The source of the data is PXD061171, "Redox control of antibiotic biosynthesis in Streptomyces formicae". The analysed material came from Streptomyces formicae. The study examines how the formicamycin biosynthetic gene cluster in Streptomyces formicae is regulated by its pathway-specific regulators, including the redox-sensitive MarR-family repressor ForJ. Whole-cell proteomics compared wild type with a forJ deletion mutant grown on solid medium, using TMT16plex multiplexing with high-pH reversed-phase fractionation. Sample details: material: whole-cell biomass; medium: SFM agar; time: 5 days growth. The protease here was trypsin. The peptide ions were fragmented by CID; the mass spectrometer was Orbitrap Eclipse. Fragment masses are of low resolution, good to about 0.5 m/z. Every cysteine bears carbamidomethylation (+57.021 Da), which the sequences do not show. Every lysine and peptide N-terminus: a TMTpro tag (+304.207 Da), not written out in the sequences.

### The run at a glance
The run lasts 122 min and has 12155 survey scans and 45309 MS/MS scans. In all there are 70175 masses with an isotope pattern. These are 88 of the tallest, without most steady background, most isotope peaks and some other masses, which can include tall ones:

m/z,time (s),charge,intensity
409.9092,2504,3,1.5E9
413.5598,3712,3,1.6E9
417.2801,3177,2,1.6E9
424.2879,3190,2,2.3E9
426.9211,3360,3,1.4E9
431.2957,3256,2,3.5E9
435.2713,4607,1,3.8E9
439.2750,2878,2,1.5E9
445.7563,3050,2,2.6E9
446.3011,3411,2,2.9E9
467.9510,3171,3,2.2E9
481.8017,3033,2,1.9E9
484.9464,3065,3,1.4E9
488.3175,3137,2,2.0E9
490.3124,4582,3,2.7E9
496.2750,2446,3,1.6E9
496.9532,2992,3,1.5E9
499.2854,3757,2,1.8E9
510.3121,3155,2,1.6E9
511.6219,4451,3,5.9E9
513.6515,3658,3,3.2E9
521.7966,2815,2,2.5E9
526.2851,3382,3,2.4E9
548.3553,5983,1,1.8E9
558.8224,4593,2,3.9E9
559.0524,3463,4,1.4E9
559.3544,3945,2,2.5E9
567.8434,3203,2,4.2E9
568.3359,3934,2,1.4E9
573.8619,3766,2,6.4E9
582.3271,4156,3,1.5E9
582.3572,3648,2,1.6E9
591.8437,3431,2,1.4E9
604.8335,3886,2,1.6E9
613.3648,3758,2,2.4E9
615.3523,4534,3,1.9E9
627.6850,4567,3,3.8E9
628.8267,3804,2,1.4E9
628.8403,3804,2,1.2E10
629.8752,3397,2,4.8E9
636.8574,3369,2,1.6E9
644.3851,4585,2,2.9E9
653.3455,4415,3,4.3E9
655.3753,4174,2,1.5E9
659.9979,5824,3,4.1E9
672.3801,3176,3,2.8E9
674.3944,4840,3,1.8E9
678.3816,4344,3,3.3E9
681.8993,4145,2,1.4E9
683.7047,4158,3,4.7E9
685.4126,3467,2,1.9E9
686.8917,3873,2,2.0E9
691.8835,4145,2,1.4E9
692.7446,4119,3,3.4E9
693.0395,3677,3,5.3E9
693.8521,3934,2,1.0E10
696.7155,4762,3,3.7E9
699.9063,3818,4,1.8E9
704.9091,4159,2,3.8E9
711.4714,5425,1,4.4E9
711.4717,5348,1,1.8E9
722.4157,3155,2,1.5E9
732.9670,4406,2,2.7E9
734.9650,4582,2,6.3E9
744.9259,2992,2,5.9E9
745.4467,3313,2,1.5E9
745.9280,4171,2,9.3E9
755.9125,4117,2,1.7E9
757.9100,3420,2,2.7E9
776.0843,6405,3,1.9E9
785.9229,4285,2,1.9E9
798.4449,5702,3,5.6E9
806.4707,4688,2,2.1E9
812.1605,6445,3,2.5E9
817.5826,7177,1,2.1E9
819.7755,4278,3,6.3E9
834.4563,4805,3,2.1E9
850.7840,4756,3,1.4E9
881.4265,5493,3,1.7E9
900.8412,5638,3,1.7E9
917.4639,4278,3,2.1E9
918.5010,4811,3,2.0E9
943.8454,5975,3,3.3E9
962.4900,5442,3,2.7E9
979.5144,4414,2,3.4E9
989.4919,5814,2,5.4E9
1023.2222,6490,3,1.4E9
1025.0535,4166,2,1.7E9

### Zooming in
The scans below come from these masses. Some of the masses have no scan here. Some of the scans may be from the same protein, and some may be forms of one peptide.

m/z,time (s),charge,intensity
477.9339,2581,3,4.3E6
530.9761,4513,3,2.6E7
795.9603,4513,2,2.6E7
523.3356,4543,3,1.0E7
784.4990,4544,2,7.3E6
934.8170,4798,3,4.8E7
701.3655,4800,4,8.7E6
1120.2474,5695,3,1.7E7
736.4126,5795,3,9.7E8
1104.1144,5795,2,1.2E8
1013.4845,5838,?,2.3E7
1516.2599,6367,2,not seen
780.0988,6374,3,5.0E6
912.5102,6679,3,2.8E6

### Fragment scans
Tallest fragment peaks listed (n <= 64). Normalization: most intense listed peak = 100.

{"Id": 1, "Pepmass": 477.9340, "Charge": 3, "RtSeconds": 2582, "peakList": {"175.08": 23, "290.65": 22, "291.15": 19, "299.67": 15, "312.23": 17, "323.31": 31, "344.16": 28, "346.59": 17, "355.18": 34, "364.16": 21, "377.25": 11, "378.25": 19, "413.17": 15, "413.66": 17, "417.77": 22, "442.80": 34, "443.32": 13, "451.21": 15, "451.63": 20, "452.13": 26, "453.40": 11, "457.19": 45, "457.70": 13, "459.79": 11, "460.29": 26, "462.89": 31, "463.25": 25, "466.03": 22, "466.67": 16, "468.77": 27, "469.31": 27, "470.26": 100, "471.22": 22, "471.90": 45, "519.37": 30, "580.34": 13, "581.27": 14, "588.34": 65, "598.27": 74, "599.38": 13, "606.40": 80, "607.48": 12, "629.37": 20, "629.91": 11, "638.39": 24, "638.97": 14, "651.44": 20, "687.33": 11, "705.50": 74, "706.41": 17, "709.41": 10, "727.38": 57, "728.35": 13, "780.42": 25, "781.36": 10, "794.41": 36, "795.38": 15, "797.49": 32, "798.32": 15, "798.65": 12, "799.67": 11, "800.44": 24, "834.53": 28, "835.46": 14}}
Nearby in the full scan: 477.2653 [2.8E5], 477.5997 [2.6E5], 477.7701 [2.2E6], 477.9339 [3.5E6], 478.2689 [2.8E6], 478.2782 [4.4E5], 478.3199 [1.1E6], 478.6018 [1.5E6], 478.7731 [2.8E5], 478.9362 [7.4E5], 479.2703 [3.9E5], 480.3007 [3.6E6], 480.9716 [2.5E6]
Suggested sequence: TLSVEQGTHR
Confidence: 0.99
Fragment annotation:
mz,ion
175.08,y1
299.67,y5²⁺
312.23,y2
364.16,y6²⁺
378.25,a1
413.17,y3
413.66,y7²⁺
417.77,b5²⁺
457.19,y8²⁺
470.26,y4
471.22,y4 M+1
471.90,parent-H2O³⁺
519.37,b2
588.34,b3-H2O
598.27,y5
599.38,y5 M+1
606.40,b3
607.48,b3 M+1
629.37,b9²⁺
705.50,b4
706.41,b4 M+1
727.38,y6
728.35,y6 M+1
834.53,b5
835.46,b5 M+1

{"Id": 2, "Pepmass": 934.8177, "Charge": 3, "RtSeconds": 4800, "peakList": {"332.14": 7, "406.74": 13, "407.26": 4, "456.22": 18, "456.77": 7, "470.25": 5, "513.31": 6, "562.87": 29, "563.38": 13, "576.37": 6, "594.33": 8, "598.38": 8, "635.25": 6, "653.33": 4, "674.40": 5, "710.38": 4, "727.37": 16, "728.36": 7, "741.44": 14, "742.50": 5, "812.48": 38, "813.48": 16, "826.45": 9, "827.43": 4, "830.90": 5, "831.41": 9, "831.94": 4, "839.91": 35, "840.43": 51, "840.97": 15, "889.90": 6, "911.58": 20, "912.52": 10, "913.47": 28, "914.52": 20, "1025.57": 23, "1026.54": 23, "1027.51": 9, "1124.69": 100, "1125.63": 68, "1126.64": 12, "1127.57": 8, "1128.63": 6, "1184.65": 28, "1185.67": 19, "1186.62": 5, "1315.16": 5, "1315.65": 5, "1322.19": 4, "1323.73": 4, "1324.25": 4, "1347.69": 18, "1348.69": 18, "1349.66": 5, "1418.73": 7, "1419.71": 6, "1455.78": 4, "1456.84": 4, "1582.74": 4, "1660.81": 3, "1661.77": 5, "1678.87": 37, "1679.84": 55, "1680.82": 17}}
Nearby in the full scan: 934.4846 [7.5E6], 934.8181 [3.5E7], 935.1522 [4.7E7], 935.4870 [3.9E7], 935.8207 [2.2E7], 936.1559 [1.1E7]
Compared with scan 1, the neutral mass is about 1370.65 Da heavier. The peaks in common include scan 1's y4, y5 and y6. Moved by the same mass, divided by the ion's charge: that scan's b9²⁺ to 1315.16 (b22²⁺ here).
Suggested sequence: STTFAVNVPYAYGTLSVEQGTHR
Confidence: 0.99
Fragment annotation:
mz,ion
406.74,b5²⁺
470.25,y4
562.87,b8²⁺
576.37,b3-H2O
594.33,b3
598.38,y5
674.40,y12²⁺
727.37,y6
741.44,b4
742.50,b4 M+1
812.48,b5
813.48,b5 M+1
826.45,y7
827.43,y7 M+1
830.90,y15-H2O²⁺
839.91,y15²⁺
911.58,b6
912.52,b6 M+1
913.47,y8
914.52,y8 M+1
1025.57,b7
1026.54,y9
1027.51,y9 M+1
1124.69,b8
1125.63,b8 M+1
1127.57,y10
1128.63,y10 M+1
1184.65,y11
1185.67,y11 M+1
1315.16,b22²⁺
1347.69,y12
1348.69,y12 M+1
1418.73,y13
1419.71,y13 M+1
1455.78,b11
1456.84,b11 M+1
1660.81,y15-H2O
1661.77,y15-NH3
1678.87,y15

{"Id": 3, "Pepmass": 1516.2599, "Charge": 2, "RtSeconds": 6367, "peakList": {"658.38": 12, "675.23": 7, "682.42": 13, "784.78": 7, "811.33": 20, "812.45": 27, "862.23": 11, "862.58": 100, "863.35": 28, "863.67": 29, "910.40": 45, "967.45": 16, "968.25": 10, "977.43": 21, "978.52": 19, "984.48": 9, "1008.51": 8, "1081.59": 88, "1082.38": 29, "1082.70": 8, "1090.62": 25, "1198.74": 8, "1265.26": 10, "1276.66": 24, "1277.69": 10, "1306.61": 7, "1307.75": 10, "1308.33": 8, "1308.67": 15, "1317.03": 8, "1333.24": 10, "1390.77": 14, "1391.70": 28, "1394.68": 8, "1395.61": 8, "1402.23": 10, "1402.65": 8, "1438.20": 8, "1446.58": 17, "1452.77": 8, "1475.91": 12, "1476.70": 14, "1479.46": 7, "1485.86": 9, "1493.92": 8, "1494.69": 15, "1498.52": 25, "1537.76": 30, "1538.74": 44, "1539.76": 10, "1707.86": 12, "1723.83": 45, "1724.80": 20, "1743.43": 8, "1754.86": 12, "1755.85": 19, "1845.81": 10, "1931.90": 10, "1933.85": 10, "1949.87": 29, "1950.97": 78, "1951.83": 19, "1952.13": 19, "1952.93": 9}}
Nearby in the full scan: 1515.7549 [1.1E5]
Suggested sequence: TEFEVGNPESVFNGEIDGFLEAGIR selected as M+1
Confidence: 0.55
Lower-ranked matches: TEFEVGNPESVFN[+0.9840]GEIDGFLEAGIR [0.45]
The extra dalton could be deamidation or an isotope peak.
Fragment annotation, taking the likeliest candidate:
mz,ion
658.38,y6
682.42,b3
811.33,b4
862.58,y8 or y16²⁺
910.40,b5
967.45,b6
977.43,y9
1081.59,b7
1090.62,y10
1276.66,y12
1277.69,y12 M+1
1307.75,b9
1390.77,y13
1394.68,b10
1395.61,b10 M+1
1476.70,b11-NH3
1537.76,y14
1723.83,y16
1724.80,y16 M+1
1754.86,b13
1931.90,y18-H2O
1949.87,y18

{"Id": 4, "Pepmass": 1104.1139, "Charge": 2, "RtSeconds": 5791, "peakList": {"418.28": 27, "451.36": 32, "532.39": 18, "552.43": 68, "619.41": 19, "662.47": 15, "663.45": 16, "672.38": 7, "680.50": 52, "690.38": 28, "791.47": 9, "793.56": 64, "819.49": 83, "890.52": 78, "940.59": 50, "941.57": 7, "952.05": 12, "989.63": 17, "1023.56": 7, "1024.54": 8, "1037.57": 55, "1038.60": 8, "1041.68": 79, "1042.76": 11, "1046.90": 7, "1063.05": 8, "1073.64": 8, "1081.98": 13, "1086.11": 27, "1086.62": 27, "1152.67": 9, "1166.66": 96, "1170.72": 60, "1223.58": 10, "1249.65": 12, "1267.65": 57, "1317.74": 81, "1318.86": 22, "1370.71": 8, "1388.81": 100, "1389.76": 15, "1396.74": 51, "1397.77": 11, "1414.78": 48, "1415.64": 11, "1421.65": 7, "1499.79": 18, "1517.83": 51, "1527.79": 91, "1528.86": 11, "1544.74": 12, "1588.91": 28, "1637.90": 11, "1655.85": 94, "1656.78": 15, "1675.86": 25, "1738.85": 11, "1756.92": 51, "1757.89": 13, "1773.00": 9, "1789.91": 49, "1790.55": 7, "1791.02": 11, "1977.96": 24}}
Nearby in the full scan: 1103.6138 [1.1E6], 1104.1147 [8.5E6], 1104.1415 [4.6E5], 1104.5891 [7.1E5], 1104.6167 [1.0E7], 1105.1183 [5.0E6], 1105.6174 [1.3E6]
Suggested sequence: LNSAEAFETFLQTK
Confidence: 0.99
Fragment annotation:
mz,ion
418.28,b1
451.36,y1
532.39,b2
552.43,y2
619.41,b3
662.47,a4 or y3-H2O
663.45,y3-NH3
672.38,b4-H2O
680.50,y3
690.38,b4
791.47,a5
793.56,y4
819.49,b5
890.52,b6
940.59,y5
941.57,y5 M+1
1023.56,y6-H2O
1024.54,y6-NH3
1037.57,b7
1038.60,b7 M+1
1041.68,y6
1042.76,y6 M+1
1152.67,y7-H2O
1166.66,b8
1170.72,y7
1249.65,b9-H2O
1267.65,b9
1317.74,y8
1318.86,y8 M+1
1370.71,y9-H2O
1388.81,y9
1389.76,y9 M+1
1396.74,b10-H2O
1397.77,b10-H2O M+1
1414.78,b10
1415.64,b10 M+1
1499.79,y10-H2O or a11
1517.83,y10
1527.79,b11
1528.86,b11 M+1
1588.91,y11
1637.90,b12-H2O
1655.85,b12
1656.78,b12 M+1
1675.86,y12
1738.85,b13-H2O
1756.92,b13
1757.89,b13 M+1
1773.00,y13-NH3
1789.91,y13

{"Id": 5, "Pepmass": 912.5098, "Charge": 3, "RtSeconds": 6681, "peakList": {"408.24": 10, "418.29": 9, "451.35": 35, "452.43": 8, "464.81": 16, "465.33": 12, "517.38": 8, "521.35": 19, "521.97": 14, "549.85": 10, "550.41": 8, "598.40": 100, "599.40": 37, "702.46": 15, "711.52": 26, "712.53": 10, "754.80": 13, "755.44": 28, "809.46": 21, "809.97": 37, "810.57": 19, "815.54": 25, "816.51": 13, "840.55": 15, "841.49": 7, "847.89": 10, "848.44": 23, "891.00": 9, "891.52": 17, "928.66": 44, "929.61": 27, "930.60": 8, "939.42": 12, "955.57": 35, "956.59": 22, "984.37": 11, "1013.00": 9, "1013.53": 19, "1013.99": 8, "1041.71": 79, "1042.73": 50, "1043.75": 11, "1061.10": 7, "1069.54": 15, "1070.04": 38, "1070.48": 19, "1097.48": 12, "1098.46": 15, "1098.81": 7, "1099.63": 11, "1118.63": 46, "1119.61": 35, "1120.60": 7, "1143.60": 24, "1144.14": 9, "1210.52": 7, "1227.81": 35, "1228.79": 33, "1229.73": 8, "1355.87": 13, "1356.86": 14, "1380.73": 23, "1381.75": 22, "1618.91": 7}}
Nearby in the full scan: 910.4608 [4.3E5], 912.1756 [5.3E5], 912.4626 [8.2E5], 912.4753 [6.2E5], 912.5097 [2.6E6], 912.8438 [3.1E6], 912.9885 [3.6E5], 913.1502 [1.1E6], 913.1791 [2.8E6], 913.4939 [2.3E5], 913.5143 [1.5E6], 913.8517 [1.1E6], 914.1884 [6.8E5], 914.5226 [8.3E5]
Suggested sequence: IVANLLLGEQDFYDEIFK
Confidence: 0.99
Fragment annotation:
mz,ion
418.29,b1
451.35,y1
452.43,y1 M+1
464.81,b6²⁺
517.38,b2
521.35,b7²⁺
549.85,b8²⁺
598.40,y2
599.40,y2 M+1
702.46,b4
711.52,y3
712.53,y3 M+1
754.80,y9²⁺
809.46,b12²⁺
815.54,b5
816.51,b5 M+1
840.55,y4
841.49,y4 M+1
847.89,y11²⁺
891.00,b13²⁺
928.66,b6
929.61,b6 M+1
955.57,y5
956.59,y5 M+1
1013.00,b15²⁺
1041.71,b7
1042.73,b7 M+1
1070.04,b16²⁺
1098.81,b8
1118.63,y6
1119.61,y6 M+1
1143.60,b17²⁺
1227.81,b9
1228.79,b9 M+1
1355.87,b10
1356.86,b10 M+1
1380.73,y8
1381.75,y8 M+1

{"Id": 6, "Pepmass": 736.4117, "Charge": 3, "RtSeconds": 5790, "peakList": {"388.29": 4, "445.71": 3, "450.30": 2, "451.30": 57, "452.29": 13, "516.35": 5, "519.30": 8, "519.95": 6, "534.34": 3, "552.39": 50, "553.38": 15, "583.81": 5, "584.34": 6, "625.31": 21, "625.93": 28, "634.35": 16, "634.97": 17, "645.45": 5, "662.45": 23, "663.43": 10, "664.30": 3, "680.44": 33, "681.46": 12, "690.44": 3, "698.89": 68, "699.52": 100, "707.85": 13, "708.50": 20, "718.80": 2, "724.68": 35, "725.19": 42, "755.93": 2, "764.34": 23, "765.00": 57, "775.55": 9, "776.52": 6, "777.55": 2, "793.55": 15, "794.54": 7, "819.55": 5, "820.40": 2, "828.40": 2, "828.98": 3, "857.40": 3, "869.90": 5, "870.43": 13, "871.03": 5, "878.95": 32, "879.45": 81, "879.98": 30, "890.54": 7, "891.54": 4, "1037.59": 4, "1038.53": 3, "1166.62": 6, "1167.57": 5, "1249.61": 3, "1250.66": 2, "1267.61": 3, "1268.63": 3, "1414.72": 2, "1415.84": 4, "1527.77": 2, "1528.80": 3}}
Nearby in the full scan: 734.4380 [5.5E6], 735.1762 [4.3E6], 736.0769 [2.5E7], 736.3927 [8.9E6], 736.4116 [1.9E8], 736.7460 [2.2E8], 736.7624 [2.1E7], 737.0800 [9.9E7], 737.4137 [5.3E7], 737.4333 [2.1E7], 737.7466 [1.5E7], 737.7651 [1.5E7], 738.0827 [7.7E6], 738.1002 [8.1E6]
The same neutral mass as scan 4, at another charge and at about the same time. Shared peaks include scan 4's b8, b9, b10, b11, y1, y2, y3 and y4.
Suggested sequence: LNSAEAFETFLQTK
Confidence: 0.99
Fragment annotation:
mz,ion
451.30,y1
452.29,y1 M+1
519.30,b7²⁺
534.34,y2-H2O
552.39,y2
553.38,y2 M+1
583.81,b8²⁺
625.31,b9-H2O²⁺
634.35,b9²⁺
662.45,y3-H2O or a4
680.44,y3
681.46,y3 M+1
690.44,b4
698.89,b10-H2O²⁺
707.85,b10²⁺
764.34,b11²⁺
775.55,y4-H2O
793.55,y4
794.54,y4 M+1
870.43,b13-H2O²⁺ or b13-NH3²⁺
879.45,b13²⁺
890.54,b6
891.54,b6 M+1
1037.59,b7
1038.53,b7 M+1
1166.62,b8
1167.57,b8 M+1
1249.61,b9-H2O
1267.61,b9
1268.63,b9 M+1
1414.72,b10
1527.77,b11

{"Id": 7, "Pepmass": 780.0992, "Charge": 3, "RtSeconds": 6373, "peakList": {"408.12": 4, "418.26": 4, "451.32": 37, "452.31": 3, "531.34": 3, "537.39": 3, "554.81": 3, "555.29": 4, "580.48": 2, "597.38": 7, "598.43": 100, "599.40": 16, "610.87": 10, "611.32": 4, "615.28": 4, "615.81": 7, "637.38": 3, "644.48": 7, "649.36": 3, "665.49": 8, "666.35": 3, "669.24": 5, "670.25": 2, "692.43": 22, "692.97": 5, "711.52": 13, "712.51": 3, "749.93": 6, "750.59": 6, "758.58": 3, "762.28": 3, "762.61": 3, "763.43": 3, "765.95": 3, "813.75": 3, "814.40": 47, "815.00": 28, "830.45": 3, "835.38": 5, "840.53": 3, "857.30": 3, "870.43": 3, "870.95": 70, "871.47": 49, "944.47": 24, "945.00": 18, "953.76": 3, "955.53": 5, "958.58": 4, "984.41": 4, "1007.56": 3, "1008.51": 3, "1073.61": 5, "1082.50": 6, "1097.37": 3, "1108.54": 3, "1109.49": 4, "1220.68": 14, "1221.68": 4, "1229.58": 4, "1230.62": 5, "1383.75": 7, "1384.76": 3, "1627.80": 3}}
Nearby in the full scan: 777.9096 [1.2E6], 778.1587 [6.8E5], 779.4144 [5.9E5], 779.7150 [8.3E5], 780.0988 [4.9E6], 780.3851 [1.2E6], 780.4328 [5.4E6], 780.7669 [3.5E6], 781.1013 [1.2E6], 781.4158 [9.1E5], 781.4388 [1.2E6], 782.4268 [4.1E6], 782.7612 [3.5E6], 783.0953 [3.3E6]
Relative to scan 5, this peptide measures about 397.23 Da lighter. Recurring here: scan 5's b1, y1, y2, y3, y4 and y5. Moved by the same mass, divided by the ion's charge: scan 5's b6 to 531.34 (b2 here), b7 to 644.48 (b3 here), b9 to 830.45 (b5 here), b10 to 958.58 (b6 here), b12²⁺ to 610.87 (b8²⁺ here).
Suggested sequence: LLLGEQDFYDEIFK
Confidence: 0.99
Fragment annotation:
mz,ion
418.26,b1
451.32,y1
452.31,y1 M+1
531.34,b2
537.39,b7²⁺
580.48,y2-H2O
598.43,y2
599.40,y2 M+1
610.87,b8²⁺
644.48,b3
692.43,b9²⁺
711.52,y3
712.51,y3 M+1
749.93,b10²⁺
814.40,b11²⁺
830.45,b5
840.53,y4
870.95,b12²⁺
944.47,b13²⁺
955.53,y5
958.58,b6
1073.61,b7
1220.68,b8
1221.68,b8 M+1
1383.75,b9
1384.76,b9 M+1
1627.80,b11

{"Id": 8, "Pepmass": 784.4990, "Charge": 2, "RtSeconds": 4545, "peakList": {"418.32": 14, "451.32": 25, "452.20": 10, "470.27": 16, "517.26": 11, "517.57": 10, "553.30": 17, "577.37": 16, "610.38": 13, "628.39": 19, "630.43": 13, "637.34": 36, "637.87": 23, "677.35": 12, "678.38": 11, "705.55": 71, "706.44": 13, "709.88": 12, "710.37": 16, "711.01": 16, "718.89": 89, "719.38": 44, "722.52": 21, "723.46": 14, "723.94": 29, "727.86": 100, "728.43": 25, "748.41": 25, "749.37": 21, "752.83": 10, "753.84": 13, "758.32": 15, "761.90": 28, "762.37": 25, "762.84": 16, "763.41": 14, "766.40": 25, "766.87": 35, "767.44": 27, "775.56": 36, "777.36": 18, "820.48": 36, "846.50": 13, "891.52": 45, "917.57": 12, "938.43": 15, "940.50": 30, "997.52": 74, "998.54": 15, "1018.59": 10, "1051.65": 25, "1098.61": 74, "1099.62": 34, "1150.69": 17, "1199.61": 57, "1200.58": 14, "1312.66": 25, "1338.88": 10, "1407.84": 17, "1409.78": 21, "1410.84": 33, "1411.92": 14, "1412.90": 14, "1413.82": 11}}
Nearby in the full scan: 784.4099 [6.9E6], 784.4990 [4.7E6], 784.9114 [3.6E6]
Suggested sequence: LVLSEATVK
Confidence: 0.99
Fragment annotation:
mz,ion
418.32,b1
451.32,y1
452.20,y1 M+1
517.26,b2
630.43,b3
722.52,y4
775.56,parent-H2O²⁺
846.50,b5
917.57,b6
938.43,y6
1018.59,b7
1051.65,y7
1150.69,y8

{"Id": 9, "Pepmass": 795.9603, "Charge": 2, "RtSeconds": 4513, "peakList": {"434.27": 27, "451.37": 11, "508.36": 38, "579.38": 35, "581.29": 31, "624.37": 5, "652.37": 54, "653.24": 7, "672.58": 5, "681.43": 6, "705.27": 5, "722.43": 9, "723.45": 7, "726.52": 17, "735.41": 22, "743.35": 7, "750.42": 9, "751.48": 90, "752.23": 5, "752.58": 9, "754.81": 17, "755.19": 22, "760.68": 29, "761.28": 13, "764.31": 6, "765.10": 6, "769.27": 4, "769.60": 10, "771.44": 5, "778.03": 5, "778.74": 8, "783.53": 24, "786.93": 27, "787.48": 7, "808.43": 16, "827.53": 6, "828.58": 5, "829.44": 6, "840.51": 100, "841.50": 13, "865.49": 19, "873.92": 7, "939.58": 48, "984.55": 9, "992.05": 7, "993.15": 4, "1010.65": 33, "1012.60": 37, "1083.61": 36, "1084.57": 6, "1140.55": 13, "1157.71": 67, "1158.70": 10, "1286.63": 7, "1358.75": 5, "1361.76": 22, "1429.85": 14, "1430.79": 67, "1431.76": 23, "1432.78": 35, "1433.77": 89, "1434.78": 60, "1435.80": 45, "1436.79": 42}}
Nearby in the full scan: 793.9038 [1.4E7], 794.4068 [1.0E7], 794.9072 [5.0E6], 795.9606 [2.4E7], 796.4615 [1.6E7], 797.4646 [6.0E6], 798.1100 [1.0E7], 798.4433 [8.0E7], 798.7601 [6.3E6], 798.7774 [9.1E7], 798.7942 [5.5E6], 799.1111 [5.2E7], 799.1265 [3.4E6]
Suggested sequence: EFAVGGFAGK
Confidence: 0.99
Fragment annotation:
mz,ion
434.27,b1
451.37,y1
508.36,y2
579.38,y3
581.29,b2
624.37,a3
652.37,b3
653.24,b3 M+1
726.52,y4
751.48,b4
783.53,y5
786.93,parent-H2O²⁺
808.43,b5
840.51,y6
841.50,y6 M+1
865.49,b6
939.58,y7
984.55,a7
1010.65,y8
1012.60,b7
1083.61,b8
1084.57,b8 M+1
1140.55,b9
1157.71,y9
1158.70,y9 M+1

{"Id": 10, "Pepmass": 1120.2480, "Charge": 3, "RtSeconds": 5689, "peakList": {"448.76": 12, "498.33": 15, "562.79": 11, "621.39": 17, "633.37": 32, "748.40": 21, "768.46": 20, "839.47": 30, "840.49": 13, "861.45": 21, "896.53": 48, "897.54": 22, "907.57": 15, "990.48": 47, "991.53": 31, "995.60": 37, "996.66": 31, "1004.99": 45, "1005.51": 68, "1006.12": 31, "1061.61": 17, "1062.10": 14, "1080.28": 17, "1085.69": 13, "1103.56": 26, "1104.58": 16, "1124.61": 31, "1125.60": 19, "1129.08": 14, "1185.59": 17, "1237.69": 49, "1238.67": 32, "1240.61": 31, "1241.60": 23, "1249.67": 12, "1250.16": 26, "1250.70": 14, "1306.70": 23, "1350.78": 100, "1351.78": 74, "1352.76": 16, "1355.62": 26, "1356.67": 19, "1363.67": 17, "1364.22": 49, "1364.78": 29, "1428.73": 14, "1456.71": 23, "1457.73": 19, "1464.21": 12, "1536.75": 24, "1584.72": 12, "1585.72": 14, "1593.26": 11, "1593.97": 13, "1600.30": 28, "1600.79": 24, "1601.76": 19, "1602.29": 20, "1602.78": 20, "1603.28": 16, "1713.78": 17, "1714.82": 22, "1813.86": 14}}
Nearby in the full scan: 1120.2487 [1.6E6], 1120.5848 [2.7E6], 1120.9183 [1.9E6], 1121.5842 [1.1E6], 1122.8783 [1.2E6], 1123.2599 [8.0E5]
Suggested sequence: QTSFAGVEILPVVEQTDHIEIDESELR
Confidence: 0.99
Fragment annotation:
mz,ion
448.76,b6²⁺
498.33,b7²⁺
562.79,b8²⁺
621.39,b3
633.37,y5
748.40,y6
768.46,b4
839.47,b5
840.49,b5 M+1
861.45,y7
896.53,b6
897.54,b6 M+1
990.48,y8
991.53,y8 M+1
995.60,b7
1004.99,y17²⁺
1061.61,y18²⁺
1103.56,y9
1104.58,y9 M+1
1124.61,b8
1125.60,b8 M+1
1129.08,b18²⁺
1185.59,b19²⁺
1237.69,b9
1238.67,b9 M+1
1240.61,y10
1241.60,y10 M+1
1249.67,b20²⁺
1306.70,b21²⁺
1350.78,b10
1351.78,b10 M+1
1355.62,y11
1356.67,y11 M+1
1363.67,b22²⁺
1428.73,b23²⁺
1456.71,y12
1457.73,y12 M+1
1464.21,y26²⁺
1536.75,b25²⁺
1584.72,y13
1585.72,y13 M+1
1593.26,b26²⁺
1713.78,y14

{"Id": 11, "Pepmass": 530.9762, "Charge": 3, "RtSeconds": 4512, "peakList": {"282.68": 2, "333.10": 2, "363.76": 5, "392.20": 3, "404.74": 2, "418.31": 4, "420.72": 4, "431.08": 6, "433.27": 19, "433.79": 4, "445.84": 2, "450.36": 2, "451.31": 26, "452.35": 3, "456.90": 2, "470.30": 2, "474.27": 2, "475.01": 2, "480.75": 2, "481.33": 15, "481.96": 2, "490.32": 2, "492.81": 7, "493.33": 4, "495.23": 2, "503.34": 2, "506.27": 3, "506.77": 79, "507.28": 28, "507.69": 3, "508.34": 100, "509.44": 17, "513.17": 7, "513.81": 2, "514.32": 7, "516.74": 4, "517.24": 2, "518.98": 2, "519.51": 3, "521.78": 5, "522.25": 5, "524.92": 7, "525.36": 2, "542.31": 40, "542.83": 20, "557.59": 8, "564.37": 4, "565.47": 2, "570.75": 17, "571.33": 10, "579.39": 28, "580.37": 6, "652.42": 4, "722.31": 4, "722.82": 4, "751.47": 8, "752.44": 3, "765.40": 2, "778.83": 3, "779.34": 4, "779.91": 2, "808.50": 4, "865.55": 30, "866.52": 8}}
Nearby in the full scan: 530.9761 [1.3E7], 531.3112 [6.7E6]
The same neutral mass as scan 9, at another charge and at about the same time. The peaks in common include scan 9's b3, b4, b5, b6, y1, y2 and y3.
Suggested sequence: EFAVGGFAGK
Confidence: 0.99
Fragment annotation:
mz,ion
392.20,y5²⁺
420.72,y6²⁺
433.27,b6²⁺ or y1-H2O
451.31,y1
452.35,y1 M+1
506.77,b7²⁺
508.34,y2
509.44,y2 M+1
542.31,b8²⁺
579.39,y3
580.37,y3 M+1
652.42,b3
751.47,b4
752.44,b4 M+1
808.50,b5
865.55,b6
866.52,b6 M+1

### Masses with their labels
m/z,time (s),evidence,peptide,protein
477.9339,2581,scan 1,TLSVEQGTHR,prfB
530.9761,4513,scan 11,EFAVGGFAGK,Multifunctional 2-oxoglutarate metabolism enzyme (A0A291QFE9)
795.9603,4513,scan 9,EFAVGGFAGK,Multifunctional 2-oxoglutarate metabolism enzyme (A0A291QFE9)
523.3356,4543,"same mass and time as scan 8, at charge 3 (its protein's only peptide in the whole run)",LVLSEATVK,Response regulator transcription factor (A0ABY3WJ29) (rests on one peptide)
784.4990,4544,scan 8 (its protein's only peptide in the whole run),LVLSEATVK,Response regulator transcription factor (A0ABY3WJ29) (rests on one peptide)
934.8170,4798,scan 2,STTFAVNVPYAYGTLSVEQGTHR,prfB
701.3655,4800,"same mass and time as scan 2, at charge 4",STTFAVNVPYAYGTLSVEQGTHR,prfB
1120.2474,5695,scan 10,QTSFAGVEILPVVEQTDHIEIDESELR,prfB
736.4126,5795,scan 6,LNSAEAFETFLQTK,Multifunctional 2-oxoglutarate metabolism enzyme (A0A291QFE9)
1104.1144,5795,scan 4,LNSAEAFETFLQTK,Multifunctional 2-oxoglutarate metabolism enzyme (A0A291QFE9)
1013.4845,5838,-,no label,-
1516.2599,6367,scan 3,TEFEVGNPESVFNGEIDGFLEAGIR selected as M+1 (uncertain),prfB
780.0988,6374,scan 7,LLLGEQDFYDEIFK,Multifunctional 2-oxoglutarate metabolism enzyme (A0A291QFE9)
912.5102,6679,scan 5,IVANLLLGEQDFYDEIFK,Multifunctional 2-oxoglutarate metabolism enzyme (A0A291QFE9)

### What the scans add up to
- Scans 1, 2, 3 and 10: 4 peptides of Peptide chain release factor 2 (prfB, A0A291Q8M4). These scans cover residues 161-183, 197-223 and 321-345 of its 352 residues.
- Scans 4, 5, 6, 7, 9 and 11: 4 peptides of Multifunctional 2-oxoglutarate metabolism enzyme (KY5_5413c, A0A291QFE9). These scans cover residues 369-386, 460-469 and 529-542 of its 1261 residues.